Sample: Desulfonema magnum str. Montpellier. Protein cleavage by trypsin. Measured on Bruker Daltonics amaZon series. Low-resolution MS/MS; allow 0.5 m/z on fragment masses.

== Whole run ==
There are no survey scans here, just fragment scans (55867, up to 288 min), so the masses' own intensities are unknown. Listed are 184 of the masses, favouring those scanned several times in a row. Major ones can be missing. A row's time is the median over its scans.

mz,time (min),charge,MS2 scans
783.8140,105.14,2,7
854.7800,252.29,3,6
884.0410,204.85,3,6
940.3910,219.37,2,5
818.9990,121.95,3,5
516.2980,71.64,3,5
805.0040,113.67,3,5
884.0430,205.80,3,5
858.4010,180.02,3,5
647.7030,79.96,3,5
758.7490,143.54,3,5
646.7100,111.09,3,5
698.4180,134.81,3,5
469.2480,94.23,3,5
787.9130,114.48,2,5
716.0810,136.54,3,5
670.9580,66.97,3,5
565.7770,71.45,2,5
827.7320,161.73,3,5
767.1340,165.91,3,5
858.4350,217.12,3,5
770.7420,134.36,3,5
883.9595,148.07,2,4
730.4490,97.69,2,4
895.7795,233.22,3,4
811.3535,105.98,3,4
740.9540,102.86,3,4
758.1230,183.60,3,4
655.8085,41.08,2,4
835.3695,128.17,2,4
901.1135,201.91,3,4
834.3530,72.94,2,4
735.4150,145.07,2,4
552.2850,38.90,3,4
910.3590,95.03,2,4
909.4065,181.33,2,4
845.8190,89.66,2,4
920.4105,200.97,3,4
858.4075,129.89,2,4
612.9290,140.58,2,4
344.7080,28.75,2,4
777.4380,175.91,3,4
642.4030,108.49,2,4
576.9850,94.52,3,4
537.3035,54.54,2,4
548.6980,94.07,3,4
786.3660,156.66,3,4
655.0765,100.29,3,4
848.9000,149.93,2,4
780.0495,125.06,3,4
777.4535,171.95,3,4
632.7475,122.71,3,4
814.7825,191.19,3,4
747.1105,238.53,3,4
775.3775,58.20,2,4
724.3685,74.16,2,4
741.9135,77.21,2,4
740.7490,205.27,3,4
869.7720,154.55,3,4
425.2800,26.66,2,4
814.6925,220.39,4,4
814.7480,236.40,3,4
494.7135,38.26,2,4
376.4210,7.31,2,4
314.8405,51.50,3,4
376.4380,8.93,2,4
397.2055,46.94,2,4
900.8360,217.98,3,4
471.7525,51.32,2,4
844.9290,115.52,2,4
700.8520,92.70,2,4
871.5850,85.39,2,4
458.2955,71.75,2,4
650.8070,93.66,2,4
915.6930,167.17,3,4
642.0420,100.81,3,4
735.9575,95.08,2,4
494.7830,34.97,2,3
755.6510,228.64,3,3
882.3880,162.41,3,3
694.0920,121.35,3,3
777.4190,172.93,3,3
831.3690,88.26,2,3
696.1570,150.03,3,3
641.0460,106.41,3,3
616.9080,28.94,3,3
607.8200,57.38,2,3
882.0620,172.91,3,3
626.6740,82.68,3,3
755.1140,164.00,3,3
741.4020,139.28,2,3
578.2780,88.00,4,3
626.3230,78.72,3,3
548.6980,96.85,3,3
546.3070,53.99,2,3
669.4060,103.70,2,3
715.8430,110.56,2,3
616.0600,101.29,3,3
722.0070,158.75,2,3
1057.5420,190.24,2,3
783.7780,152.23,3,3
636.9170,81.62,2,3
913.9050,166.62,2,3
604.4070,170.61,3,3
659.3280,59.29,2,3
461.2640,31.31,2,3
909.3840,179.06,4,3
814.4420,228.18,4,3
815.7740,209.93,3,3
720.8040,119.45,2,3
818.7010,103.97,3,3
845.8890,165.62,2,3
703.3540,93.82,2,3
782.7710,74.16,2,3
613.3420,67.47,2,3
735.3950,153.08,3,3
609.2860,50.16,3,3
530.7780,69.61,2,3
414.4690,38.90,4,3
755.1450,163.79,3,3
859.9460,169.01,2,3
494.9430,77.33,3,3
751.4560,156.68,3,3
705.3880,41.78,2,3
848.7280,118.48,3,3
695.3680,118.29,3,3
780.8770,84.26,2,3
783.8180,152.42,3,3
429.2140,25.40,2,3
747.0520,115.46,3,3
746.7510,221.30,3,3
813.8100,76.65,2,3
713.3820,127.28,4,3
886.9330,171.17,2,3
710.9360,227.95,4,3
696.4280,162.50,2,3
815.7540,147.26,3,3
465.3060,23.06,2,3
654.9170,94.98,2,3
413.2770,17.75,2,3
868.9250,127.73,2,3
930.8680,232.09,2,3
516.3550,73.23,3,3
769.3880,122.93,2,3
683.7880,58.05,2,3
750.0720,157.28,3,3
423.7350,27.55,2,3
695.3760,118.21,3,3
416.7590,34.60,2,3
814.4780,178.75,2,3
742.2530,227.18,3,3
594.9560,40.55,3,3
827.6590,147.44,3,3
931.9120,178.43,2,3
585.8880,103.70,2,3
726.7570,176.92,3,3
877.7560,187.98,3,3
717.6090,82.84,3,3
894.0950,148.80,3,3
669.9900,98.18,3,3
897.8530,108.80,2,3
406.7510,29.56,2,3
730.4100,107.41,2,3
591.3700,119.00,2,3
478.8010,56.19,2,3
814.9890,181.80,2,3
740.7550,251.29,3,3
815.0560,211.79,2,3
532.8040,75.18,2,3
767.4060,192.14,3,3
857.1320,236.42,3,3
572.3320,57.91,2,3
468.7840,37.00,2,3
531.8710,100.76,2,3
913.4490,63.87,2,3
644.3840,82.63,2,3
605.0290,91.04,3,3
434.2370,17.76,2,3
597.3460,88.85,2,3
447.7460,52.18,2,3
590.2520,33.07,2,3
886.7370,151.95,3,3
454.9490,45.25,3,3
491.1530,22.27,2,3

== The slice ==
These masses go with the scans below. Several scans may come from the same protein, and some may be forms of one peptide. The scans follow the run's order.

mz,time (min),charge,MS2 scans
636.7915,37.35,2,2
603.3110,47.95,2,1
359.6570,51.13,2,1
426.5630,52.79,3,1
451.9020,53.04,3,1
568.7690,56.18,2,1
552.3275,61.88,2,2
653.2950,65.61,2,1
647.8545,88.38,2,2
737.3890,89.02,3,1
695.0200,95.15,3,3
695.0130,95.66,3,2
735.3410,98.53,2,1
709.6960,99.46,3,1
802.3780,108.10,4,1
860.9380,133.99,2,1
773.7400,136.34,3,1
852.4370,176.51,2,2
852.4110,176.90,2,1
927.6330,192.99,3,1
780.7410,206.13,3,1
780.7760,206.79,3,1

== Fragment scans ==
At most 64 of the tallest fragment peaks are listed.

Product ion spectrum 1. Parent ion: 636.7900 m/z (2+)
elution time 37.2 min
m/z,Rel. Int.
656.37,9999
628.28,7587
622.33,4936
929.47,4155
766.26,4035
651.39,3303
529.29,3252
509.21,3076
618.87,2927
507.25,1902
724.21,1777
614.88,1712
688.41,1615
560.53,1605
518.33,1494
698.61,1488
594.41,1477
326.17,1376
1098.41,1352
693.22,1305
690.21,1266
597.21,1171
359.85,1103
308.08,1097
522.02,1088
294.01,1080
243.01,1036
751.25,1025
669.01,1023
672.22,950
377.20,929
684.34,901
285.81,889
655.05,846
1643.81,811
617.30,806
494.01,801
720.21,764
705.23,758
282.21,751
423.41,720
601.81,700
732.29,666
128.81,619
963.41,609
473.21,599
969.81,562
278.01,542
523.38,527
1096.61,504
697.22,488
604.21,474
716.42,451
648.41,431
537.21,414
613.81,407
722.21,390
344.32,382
Assignment: TNKYDEAFER, 0.99
Assigned peaks: b3-H2O or y5^2 = 326.17, b3 = 344.32, b4 = 507.25, y4 = 522.02, y8^2 = 529.29, b5-H2O = 604.21, b5 = 622.33, prec-H2O^2 = 628.28, y5 = 651.39, b6 = 751.25, y6 = 766.26, y7 = 929.47, b9 = 1098.41

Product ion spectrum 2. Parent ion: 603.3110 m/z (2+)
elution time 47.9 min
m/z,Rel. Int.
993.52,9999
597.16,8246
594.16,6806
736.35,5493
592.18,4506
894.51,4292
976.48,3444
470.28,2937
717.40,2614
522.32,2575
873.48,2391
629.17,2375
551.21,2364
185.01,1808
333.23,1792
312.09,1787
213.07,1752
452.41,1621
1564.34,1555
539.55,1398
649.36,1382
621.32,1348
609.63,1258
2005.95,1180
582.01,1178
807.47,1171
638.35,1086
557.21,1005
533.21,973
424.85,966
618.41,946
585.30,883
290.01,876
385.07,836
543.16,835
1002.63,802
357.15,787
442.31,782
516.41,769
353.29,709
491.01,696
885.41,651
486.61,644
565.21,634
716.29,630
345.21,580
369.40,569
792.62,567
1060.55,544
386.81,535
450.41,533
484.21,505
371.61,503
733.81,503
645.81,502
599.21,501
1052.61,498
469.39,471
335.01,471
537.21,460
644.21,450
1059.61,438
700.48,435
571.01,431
Assignment: VIVSASC[+57.0215]GVEGK, 0.99
Assigned peaks: b2 = 213.07, b3 = 312.09, y3 = 333.23, a5 = 442.31, b5-H2O = 452.41, b5 = 470.28, prec-H2O^2 = 594.16, y6 = 649.36, b7 = 717.40, y7 = 736.35, y8 = 807.47, b9 = 873.48, y9 = 894.51, y10-NH3 = 976.48, y10 = 993.52, b10 = 1002.63, b11 = 1059.61

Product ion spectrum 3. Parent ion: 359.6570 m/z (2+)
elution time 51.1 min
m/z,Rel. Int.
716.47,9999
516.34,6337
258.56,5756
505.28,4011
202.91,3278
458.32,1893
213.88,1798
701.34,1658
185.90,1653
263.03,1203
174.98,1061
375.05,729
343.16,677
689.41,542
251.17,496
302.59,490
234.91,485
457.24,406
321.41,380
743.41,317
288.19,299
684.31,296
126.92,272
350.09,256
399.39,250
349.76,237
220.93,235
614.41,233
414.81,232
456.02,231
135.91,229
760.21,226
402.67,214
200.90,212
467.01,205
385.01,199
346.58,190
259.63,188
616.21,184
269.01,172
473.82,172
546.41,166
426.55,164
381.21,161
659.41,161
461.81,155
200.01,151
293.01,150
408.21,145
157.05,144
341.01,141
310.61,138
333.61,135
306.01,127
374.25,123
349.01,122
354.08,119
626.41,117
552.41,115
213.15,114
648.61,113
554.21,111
Assignment: none found

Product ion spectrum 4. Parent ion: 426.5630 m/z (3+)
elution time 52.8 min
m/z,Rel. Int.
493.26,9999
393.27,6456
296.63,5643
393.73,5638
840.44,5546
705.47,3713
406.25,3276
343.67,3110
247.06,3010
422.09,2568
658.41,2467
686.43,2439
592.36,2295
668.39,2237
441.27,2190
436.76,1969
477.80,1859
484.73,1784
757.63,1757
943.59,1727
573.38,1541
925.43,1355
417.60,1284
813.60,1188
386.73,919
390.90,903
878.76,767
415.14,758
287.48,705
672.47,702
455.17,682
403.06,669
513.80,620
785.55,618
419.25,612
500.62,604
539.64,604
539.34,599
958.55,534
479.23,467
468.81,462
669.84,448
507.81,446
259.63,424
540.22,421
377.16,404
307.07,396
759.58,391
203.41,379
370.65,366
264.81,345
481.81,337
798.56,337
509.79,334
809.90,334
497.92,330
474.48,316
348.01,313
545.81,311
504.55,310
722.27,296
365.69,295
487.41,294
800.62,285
Assignment: MKDVVIVSAC[+57.0215]R, 0.99
Assigned peaks: y5^2 = 296.63, b6^2 = 343.67, b7^2 = 393.27, y3 = 406.25, b8^2 = 436.76, y4 = 493.26, y9^2 = 509.79, b5 = 573.38, y5 = 592.36, b6-H2O = 668.39, b6 = 686.43, y6 = 705.47, b7 = 785.55, b9 = 943.59

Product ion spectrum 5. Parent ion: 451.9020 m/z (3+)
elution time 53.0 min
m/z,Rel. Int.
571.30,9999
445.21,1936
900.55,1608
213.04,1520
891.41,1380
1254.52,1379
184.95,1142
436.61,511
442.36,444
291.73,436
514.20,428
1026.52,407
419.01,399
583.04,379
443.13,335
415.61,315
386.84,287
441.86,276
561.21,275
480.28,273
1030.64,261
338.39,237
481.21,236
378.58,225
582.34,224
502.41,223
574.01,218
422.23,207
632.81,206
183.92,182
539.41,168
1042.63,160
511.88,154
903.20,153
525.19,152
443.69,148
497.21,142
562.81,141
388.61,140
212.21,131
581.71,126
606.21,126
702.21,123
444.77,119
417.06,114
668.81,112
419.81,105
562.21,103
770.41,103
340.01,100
Assignment: VIDDSNKPFYR, 0.50; VLDDSNKPFYR, 0.50
The sequence fits with Ile and with Leu.
Assigned peaks, taking the likeliest candidate: a2 = 184.95, b2 = 213.04, y4^2 = 291.73, y2 = 338.39, b7^2 = 386.84, y10^3 = 419.01, y8^2 = 514.20, y9^2 = 571.30, y4 = 582.34, y8 = 1026.52, y10 = 1254.52

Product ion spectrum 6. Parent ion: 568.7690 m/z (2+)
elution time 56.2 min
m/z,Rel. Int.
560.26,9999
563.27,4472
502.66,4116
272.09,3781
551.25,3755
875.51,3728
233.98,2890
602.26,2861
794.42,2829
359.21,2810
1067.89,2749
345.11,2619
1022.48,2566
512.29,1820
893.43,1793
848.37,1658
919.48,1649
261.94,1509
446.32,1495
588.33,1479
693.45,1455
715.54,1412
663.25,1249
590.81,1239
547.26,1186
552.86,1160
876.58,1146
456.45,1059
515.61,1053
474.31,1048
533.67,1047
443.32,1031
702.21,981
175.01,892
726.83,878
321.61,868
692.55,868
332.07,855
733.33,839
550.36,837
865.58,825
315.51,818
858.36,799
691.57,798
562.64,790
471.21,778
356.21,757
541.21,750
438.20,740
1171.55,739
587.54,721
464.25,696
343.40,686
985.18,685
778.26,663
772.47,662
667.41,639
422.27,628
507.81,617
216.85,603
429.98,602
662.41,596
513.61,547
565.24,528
Assignment: NFC[+57.0215]IQDSPR, 0.99
Assigned peaks: y1 = 175.01, a2 = 233.98, b2 = 261.94, y2 = 272.09, y3 = 359.21, b3 = 422.27, y7^2 = 438.20, y4 = 474.31, y5 = 602.26, b5 = 663.25, y6 = 715.54, b6 = 778.26, b7-NH3 = 848.37, y7-NH3 = 858.36, y7 = 875.51, y7 iso1 = 876.58, y8 = 1022.48

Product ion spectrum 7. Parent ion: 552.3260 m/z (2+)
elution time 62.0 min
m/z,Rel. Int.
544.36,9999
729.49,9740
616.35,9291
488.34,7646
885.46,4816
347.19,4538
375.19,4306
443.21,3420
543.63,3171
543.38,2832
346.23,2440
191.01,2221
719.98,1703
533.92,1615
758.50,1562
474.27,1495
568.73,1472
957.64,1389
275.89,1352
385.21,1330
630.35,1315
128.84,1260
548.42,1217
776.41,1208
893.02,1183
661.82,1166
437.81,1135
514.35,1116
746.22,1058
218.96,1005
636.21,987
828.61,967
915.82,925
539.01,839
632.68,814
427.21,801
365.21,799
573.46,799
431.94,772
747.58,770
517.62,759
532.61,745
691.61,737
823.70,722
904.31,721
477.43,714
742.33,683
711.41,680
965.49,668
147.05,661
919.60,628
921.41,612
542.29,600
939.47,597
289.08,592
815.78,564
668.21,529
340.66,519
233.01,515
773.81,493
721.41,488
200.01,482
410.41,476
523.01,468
Assignment: FAGVLAAQGAAK, 0.99
Assigned peaks: y1 = 147.05, a2 = 191.01, y3 = 289.08, y4 = 346.23, a4 = 347.19, y8^2 = 365.21, b4 = 375.19, y10^2 = 443.21, y5 = 474.27, b5 = 488.34, b6-NH3 = 542.29, prec-H2O^2 = 543.63, y7 = 616.35, b7 = 630.35, y8-H2O = 711.41, y8 = 729.49, b8 = 758.50, y9 = 828.61, y10 = 885.46, b11 = 957.64

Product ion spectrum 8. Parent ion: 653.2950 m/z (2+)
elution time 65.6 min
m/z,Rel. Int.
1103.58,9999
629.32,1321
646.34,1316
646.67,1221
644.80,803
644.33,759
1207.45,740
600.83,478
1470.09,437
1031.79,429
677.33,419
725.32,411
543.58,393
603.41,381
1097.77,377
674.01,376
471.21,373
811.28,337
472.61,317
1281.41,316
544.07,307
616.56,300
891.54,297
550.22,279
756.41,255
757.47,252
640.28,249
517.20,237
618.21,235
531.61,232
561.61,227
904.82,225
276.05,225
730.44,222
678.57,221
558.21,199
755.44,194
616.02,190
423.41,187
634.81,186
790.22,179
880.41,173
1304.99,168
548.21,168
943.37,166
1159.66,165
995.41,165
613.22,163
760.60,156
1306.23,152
Assignment: SDPDTIQWSEK, 0.99
Assigned peaks: y2 = 276.05, y10-H2O^2 = 600.83, b6 = 629.32, prec-H2O^2 = 644.33, y5 = 677.33, y7 = 891.54, b8 = 943.37, y9 = 1103.58

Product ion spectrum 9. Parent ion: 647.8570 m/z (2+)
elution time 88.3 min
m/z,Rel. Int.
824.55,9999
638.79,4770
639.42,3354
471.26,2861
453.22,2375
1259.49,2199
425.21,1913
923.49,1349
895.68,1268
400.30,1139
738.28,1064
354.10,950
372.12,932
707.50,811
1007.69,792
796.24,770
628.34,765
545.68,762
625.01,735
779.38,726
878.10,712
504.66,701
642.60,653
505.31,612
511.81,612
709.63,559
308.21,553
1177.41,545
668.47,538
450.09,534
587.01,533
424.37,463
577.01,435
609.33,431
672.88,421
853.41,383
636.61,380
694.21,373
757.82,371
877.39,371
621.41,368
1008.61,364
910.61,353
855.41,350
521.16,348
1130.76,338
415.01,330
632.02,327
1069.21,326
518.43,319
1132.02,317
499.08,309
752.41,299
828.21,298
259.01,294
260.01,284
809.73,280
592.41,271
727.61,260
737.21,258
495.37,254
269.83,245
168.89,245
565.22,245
Assignment: EEIVPVEVPQR, 0.99
Assigned peaks: b2 = 259.01, b3-H2O = 354.10, b3 = 372.12, y3 = 400.30, b4-H2O = 453.22, b4 = 471.26, y5 = 628.34, prec-H2O^2 = 638.79, y7 = 824.55, b8-H2O = 877.39, b8 = 895.68, y8 = 923.49

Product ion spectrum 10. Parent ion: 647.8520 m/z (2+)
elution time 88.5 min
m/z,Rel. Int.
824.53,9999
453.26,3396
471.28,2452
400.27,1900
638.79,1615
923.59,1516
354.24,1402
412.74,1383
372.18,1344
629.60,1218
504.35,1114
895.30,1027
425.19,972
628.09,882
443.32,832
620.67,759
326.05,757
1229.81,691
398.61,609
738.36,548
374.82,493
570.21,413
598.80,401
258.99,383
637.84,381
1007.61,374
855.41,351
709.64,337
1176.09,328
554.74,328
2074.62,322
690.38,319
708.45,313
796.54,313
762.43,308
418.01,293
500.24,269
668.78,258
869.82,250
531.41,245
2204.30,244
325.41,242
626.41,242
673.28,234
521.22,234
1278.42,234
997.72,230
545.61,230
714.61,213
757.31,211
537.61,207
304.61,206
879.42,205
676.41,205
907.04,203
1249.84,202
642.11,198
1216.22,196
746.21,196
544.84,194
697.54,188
Same precursor as scan 9 and at about the same time. Shared peaks include that scan's b2, b3, b4, b8, y3, y7 and y8.
Assignment: EEIVPVEVPQR, 0.99
Assigned peaks: b2 = 258.99, b3-H2O = 354.24, b3 = 372.18, y3 = 400.27, y7^2 = 412.74, a4 = 443.32, b4-H2O = 453.26, b4 = 471.28, prec-H2O^2 = 638.79, b7 = 796.54, y7 = 824.53, b8 = 895.30, y8 = 923.59

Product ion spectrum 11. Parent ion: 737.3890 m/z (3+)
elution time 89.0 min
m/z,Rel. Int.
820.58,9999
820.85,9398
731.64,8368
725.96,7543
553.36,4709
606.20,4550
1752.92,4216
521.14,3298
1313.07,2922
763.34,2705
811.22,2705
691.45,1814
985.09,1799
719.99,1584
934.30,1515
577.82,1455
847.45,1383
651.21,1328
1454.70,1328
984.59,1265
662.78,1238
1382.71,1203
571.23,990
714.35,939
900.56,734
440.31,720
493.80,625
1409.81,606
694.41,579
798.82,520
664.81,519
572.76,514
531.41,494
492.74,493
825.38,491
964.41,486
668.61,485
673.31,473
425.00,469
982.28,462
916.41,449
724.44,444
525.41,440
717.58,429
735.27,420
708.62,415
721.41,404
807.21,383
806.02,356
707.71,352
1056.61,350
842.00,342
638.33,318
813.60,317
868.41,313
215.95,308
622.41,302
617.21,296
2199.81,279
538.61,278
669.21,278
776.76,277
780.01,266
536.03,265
Assignment: EITNINGSGIGLGHPIGSTGC[+57.0215]R, 0.99
Assigned peaks: b4-H2O = 440.31, y9^2 = 492.74, y10^2 = 521.14, b5-H2O = 553.36, b5 = 571.23, y11^2 = 577.82, y12^2 = 606.20, y13^2 = 662.78, b14-H2O^2 = 673.31, y14^2 = 691.45, y21^3 = 694.41, a7 = 714.35, b7-H2O = 724.44, y15-H2O^2 = 725.96, prec-H2O^3 = 731.64, y15^2 = 735.27, y16^2 = 763.34, y17^2 = 820.58, y8 = 847.45, y19^2 = 934.30, y9 or y20^2 = 984.59, b11 = 1056.61, y18 = 1752.92

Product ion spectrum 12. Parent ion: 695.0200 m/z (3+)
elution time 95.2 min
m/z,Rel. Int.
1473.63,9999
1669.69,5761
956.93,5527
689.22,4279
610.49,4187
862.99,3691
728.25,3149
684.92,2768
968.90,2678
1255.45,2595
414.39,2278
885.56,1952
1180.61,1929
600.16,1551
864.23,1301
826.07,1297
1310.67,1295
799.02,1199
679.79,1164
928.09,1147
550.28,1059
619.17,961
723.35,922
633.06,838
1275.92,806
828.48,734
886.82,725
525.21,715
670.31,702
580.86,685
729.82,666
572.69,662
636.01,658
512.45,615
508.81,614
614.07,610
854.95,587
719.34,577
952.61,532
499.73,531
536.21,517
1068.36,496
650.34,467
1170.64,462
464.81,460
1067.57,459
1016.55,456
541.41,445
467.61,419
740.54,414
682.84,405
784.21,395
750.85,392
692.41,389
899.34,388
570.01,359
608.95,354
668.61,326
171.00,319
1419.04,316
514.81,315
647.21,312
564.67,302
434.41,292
Assignment: AVGMGAC[+57.0215]HPSVMGMSPVPAVK, 0.99
Assigned peaks: b2 = 171.00, y4 = 414.39, y10^2 = 508.81, b12^2 = 600.16, y6 = 610.49, b7 = 647.21, y13^2 = 650.34, b14-H2O^2 = 684.92, prec-H2O^3 = 689.22, b15-H2O^2 = 728.25, b8 = 784.21, y15^2 = 799.02, y8 = 828.48, y17^2 = 862.99, y9 = 885.56, y19^2 = 956.93, b20^2 = 968.90, y10 = 1016.55, b11 = 1067.57, b12-H2O = 1180.61, b13 = 1255.45, b15 = 1473.63, b17 = 1669.69

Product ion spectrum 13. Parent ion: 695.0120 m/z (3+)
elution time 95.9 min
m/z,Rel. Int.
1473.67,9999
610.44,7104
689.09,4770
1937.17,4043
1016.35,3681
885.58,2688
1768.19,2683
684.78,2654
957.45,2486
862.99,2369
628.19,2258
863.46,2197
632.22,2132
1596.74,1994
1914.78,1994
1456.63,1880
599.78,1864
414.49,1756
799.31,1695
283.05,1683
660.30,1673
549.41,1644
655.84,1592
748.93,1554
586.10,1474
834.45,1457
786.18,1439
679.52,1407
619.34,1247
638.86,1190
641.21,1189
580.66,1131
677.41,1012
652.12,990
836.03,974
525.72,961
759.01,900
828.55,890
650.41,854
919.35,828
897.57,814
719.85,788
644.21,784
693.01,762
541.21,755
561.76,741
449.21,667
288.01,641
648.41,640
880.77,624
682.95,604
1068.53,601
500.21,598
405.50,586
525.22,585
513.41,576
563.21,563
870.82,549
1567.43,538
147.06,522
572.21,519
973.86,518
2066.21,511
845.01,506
Same precursor as scan 12. The peaks in common include that scan's y4, y6, y8, y9, y10, y13^2, y15^2 and y17^2.
Assignment: AVGMGAC[+57.0215]HPSVMGMSPVPAVK, 0.99
Assigned peaks: y1 = 147.06, y4 = 414.49, y5 = 513.41, b11-H2O^2 = 525.22, y11-H2O^2 = 549.41, b12^2 = 599.78, y6 = 610.44, b13^2 = 628.19, y13^2 = 650.41, y7-H2O = 679.52, b14-H2O^2 = 684.78, prec-H2O^3 = 689.09, b16^2 = 786.18, y15^2 = 799.31, y8 = 828.55, y16^2 = 834.45, y17^2 = 862.99, y9 = 885.58, b19^2 or y18-H2O^2 = 919.35, y19^2 = 957.45, y10 = 1016.35, b15 = 1473.67, y15 = 1596.74, b20 = 1937.17

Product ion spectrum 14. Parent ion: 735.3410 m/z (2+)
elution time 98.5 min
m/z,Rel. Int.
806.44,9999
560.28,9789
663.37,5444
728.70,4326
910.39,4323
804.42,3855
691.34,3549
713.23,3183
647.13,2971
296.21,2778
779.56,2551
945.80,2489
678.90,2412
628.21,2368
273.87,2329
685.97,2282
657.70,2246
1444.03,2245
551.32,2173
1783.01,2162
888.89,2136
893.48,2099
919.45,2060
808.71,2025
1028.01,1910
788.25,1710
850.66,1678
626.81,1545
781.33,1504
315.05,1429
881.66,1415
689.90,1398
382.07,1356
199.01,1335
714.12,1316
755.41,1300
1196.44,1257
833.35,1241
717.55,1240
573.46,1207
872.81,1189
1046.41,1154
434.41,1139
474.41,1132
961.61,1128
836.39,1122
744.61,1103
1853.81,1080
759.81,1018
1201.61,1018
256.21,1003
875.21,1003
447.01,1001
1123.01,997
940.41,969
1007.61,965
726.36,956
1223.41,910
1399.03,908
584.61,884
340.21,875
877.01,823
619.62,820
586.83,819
Assignment: IC[+57.0215]NYLDMPMGGAK, 0.99
Assigned peaks: b2-H2O = 256.21, b4 = 551.32, y6 = 560.28, y12^2 = 678.90, y7 = 691.34, prec-H2O^2 = 726.36, y8 = 806.44, b7 = 910.39, y9 = 919.45, y11 = 1196.44

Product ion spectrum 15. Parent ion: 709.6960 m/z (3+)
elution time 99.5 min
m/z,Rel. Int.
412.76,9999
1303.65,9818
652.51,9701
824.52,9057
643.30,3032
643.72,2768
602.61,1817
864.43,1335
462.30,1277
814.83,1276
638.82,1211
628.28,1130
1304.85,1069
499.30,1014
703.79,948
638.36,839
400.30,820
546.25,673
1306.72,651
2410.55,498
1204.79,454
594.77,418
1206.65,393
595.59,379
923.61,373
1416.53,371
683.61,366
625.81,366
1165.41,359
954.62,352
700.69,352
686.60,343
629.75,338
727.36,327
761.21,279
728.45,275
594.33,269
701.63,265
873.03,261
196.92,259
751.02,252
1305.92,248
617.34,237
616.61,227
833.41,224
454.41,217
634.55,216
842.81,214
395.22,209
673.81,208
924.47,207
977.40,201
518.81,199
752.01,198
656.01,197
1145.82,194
Relative to scan 9, this peptide measures about 832.37 Da heavier. Recurring here: that scan's y3, y5, y7 and y8. Shifted by that mass: that scan's b3 to 1204.79 (b11 here), b4 to 1303.65 (b12 here).
Assignment: ATNDGAFREEIVPVEVPQR, 0.99
Assigned peaks: y3 = 400.30, y7^2 = 412.76, y8^2 = 462.30, y4 = 499.30, b10^2 = 546.25, b11^2 = 602.61, y5 = 628.28, y11-H2O^2 = 638.82, b12-H2O^2 = 643.30, b12^2 = 652.51, prec-H2O^3 = 703.79, y6 = 727.36, b15^2 = 814.83, y7 = 824.52, b8 = 833.41, b16^2 = 864.43, y8 = 923.61, y8 iso1 = 924.47, b11 = 1204.79, b12 = 1303.65

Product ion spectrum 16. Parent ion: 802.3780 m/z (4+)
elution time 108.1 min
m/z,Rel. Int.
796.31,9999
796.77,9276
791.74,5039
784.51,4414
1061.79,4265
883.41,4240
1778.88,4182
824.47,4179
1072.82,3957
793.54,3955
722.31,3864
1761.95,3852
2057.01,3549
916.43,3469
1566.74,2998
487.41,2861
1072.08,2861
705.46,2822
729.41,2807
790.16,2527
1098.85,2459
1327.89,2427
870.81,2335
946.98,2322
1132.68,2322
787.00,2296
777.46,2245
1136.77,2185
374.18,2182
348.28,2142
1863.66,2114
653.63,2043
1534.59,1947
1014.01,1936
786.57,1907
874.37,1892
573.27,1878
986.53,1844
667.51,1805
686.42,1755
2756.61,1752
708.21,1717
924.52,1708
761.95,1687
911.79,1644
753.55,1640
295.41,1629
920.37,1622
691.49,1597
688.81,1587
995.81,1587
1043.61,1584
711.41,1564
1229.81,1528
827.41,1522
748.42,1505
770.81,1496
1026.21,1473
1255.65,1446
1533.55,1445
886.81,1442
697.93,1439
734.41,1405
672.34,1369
Assignment: unassigned

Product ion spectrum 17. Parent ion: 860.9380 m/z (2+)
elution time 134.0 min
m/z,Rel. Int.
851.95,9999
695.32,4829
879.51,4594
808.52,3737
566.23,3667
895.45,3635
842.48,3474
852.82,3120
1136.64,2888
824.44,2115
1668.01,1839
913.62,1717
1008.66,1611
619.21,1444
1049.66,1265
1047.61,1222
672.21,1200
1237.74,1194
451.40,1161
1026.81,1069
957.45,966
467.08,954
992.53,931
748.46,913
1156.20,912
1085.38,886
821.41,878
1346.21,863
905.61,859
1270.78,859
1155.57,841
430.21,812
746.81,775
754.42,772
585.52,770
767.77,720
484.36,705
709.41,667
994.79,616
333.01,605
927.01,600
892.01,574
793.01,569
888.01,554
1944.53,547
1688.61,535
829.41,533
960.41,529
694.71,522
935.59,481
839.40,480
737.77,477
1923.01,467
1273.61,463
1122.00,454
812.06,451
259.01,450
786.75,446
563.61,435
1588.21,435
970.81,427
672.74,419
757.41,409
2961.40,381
Assignment: QLLETSGLALEDFER, 0.99
Assigned peaks: y3 = 451.40, b4 = 484.36, y4 = 566.23, b5 = 585.52, y11^2 = 619.21, b6 = 672.21, y5 = 695.32, y6 = 808.52, b8-H2O = 824.44, b8 = 842.48, prec-H2O^2 = 851.95, y7 = 879.51, b9-H2O = 895.45, b9 = 913.62, y8 = 992.53, b10-H2O = 1008.66, b10 = 1026.81, y9 = 1049.66, y10 = 1136.64, b11 = 1155.57, y11 = 1237.74, b12 = 1270.78

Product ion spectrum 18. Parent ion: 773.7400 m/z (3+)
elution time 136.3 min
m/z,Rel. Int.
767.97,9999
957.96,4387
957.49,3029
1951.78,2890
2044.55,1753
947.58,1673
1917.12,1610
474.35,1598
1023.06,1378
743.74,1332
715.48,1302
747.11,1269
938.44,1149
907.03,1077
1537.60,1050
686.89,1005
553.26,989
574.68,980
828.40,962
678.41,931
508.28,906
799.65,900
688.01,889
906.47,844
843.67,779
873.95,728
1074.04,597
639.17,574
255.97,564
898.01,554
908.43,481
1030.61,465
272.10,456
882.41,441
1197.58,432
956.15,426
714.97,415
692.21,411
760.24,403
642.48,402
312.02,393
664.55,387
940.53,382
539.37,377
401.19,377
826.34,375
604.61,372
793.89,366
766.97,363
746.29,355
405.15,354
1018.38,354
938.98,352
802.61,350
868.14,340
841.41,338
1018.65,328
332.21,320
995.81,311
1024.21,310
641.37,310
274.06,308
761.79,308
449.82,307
Assignment: GATTILFEGKPVGTPDAGVFWR, 0.90
Assigned peaks: y8^2 = 474.35, y3 = 508.28, y10^2 = 553.26, y12-H2O^2 = 642.48, y5 = 664.55, b14^2 = 686.89, y13^2 = 715.48, y14^2 = 743.74, prec-H2O^3 = 767.97, y15-H2O^2 = 799.65, b17^2 = 828.40, b19^2 = 906.47, y17^2 = 938.44, y8 = 947.58, b10 = 1018.38, y9-H2O = 1030.61, b12-NH3 = 1197.58

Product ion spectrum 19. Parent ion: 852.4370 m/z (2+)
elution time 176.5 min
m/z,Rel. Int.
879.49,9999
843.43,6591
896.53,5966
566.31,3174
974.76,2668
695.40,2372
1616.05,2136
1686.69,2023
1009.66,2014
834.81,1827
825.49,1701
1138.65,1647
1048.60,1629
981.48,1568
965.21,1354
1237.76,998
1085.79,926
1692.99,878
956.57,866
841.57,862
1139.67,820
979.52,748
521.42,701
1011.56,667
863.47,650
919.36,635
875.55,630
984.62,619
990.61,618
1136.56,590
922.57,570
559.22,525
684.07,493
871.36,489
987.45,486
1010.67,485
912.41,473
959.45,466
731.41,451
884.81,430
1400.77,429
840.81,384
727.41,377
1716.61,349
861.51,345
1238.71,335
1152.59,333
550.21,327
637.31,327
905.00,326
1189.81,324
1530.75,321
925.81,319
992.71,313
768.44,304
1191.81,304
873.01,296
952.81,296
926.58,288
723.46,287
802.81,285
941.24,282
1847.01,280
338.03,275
Relative to scan 17, this peptide measures about 17.00 Da lighter. Recurring here: scan 17's y4, y5, y7, y10 and y11. Shifted by that mass: that scan's b8 to 825.49, b9 to 896.53, b10 to 1009.66, b11 to 1138.65.
Assignment: [-17.0265]-QLLETSGLALEDFER, 0.99
Assigned peaks: b5-H2O = 550.21, y4 = 566.31, b6-H2O = 637.31, y12^2 = 684.07, y5 = 695.40, y13-H2O^2 = 731.41, b8 = 825.49, prec-H2O^2 = 843.43, y7-H2O = 861.51, y7 = 879.49, b9 = 896.53, b10 = 1009.66, b10 iso1 = 1010.67, y10 = 1136.56, b11 = 1138.65, b11 iso1 = 1139.67, y11 = 1237.76, y11 iso1 = 1238.71, b13 = 1400.77

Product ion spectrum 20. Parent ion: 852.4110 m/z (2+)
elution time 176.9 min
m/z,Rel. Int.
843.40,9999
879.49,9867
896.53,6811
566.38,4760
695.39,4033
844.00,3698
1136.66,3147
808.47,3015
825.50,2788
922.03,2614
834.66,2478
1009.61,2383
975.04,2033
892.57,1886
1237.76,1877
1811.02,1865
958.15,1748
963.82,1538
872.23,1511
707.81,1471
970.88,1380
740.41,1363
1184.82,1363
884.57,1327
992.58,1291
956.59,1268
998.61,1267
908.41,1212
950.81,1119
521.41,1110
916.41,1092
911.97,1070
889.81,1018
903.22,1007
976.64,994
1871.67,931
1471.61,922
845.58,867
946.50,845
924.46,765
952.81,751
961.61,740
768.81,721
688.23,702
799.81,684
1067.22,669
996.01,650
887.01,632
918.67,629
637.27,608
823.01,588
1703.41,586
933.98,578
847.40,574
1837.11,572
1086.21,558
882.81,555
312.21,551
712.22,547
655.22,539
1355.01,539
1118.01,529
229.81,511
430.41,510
Same precursor as scan 19 and at about the same time. The peaks in common include scan 19's b8, b9, b10, y4, y5, y7, y10 and y11.
Assignment: [-17.0265]-QLLETSGLALEDFER, 0.99
Assigned peaks: y4 = 566.38, b6-H2O = 637.27, y5 = 695.39, y13^2 = 740.41, y6 = 808.47, b8 = 825.50, prec-H2O^2 = 843.40, y7 = 879.49, b9 = 896.53, y8 = 992.58, b10 = 1009.61, y10 = 1136.66, y11 = 1237.76

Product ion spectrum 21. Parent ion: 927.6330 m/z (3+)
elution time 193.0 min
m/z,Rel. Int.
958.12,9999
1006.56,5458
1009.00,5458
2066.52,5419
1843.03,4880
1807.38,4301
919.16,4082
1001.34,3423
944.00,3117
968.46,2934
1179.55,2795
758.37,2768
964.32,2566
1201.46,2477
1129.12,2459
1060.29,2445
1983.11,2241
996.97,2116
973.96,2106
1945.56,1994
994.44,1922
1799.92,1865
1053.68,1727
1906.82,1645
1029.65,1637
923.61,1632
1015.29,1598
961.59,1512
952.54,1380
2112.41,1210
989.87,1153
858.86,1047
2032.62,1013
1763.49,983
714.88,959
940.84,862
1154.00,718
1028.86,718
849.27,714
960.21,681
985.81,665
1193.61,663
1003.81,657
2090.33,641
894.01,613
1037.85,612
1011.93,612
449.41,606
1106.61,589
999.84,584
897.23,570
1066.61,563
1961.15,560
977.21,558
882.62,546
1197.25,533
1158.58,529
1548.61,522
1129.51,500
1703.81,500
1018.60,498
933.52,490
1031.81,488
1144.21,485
Assignment: no reliable match

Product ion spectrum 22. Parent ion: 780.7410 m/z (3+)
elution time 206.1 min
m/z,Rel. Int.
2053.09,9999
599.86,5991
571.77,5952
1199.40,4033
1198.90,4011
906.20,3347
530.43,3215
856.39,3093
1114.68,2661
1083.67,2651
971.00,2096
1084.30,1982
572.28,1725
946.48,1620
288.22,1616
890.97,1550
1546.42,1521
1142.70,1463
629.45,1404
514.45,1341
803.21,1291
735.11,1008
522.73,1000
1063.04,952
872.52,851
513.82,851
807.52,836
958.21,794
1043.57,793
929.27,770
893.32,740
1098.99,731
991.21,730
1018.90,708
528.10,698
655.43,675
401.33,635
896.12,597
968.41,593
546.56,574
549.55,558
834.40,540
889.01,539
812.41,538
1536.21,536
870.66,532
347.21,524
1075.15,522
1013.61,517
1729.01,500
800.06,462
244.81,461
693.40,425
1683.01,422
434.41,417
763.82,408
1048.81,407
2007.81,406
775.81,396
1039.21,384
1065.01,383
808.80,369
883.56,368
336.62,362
Assignment: VIGMHFFNPVPVMELVELIR, 0.99
Assigned peaks: y2 = 288.22, b9^2 = 522.73, y4 = 530.43, b10^2 = 571.77, y10^2 = 599.86, y5 = 629.45, b14^2 = 800.06, b15^2 = 856.39, b16^2 = 906.20, b8 = 946.48, b9 = 1043.57, b19^2 or y9-H2O = 1083.67, a10 = 1114.68, b10 = 1142.70, y10 = 1198.90, b18 = 2053.09

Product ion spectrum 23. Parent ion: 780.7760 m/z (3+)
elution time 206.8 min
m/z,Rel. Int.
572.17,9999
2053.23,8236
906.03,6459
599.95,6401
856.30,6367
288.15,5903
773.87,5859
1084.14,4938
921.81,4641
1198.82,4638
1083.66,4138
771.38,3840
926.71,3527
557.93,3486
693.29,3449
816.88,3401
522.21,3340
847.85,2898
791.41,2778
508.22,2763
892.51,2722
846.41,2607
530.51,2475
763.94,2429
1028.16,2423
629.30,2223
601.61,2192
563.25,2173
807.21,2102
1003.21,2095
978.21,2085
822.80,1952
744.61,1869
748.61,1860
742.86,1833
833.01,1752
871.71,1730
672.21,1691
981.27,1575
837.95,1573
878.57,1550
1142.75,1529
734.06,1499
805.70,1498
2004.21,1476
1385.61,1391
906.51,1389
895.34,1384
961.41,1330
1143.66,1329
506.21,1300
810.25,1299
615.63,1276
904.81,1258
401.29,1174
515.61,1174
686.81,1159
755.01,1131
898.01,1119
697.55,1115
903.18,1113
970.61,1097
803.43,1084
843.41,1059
The same precursor as scan 22. The peaks in common include scan 22's b15^2, b16^2, b18, y2, y4, y5, y10 and y10^2.
Assignment: VIGMHFFNPVPVMELVELIR, 0.99
Assigned peaks: y2 = 288.15, b4 or y3 = 401.29, b9^2 = 522.21, y4 = 530.51, b10^2 = 572.17, y10^2 = 599.95, y5 = 629.30, y13^2 = 755.01, b15-H2O^2 = 847.85, b15^2 = 856.30, y7 = 871.71, b16^2 = 906.03, y16^2 or b17^2 = 970.61, b19^2 = 1083.66, b10 = 1142.75, b10 iso1 = 1143.66, y10 = 1198.82, b18 = 2053.23

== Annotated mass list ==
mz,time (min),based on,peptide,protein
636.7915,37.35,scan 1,TNKYDEAFER,prpE2
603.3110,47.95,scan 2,VIVSASC[+57.0215]GVEGK,a variant or close relative of prpE2
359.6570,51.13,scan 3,no label,-
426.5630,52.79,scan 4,MKDVVIVSAC[+57.0215]R,thlA2
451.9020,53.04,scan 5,VIDDSNKPFYR (I or L uncertain),prpE2
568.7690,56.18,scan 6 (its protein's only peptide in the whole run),NFC[+57.0215]IQDSPR,sdhA1 (rests on one peptide)
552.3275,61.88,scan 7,FAGVLAAQGAAK,a variant or close relative of prpE2
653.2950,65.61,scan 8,SDPDTIQWSEK,prpE2
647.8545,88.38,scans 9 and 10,EEIVPVEVPQR,thlA2
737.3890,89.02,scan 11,EITNINGSGIGLGHPIGSTGC[+57.0215]R,thlA2
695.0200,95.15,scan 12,AVGMGAC[+57.0215]HPSVMGMSPVPAVK,thlA2
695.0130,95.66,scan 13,AVGMGAC[+57.0215]HPSVMGMSPVPAVK,thlA2
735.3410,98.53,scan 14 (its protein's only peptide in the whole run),IC[+57.0215]NYLDMPMGGAK,prs (rests on one peptide)
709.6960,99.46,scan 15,ATNDGAFREEIVPVEVPQR,thlA2
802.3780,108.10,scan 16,no label,-
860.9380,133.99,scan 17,QLLETSGLALEDFER,thlA2
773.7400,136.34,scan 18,GATTILFEGKPVGTPDAGVFWR,prpE2
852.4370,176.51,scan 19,[-17.0265]-QLLETSGLALEDFER,thlA2
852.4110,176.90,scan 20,[-17.0265]-QLLETSGLALEDFER,thlA2
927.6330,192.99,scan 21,no label,-
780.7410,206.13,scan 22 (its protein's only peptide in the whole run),VIGMHFFNPVPVMELVELIR,hbd1 (rests on one peptide)
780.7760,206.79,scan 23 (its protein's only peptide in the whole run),VIGMHFFNPVPVMELVELIR,hbd1 (rests on one peptide)

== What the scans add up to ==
- Scans 1, 2, 5, 7, 8 and 18: 6 peptides of Propionate-CoA ligase (prpE2, A0A975BU89) or of its close relatives.
- Scans 4, 9, 10, 11, 12, 13, 15, 17, 19 and 20: 6 peptides of Acetyl-CoA acetyltransferase (thlA2, A0A975BKY1). These scans cover residues 159-169, 369-387, 459-494 and 517-538 of its 574 residues.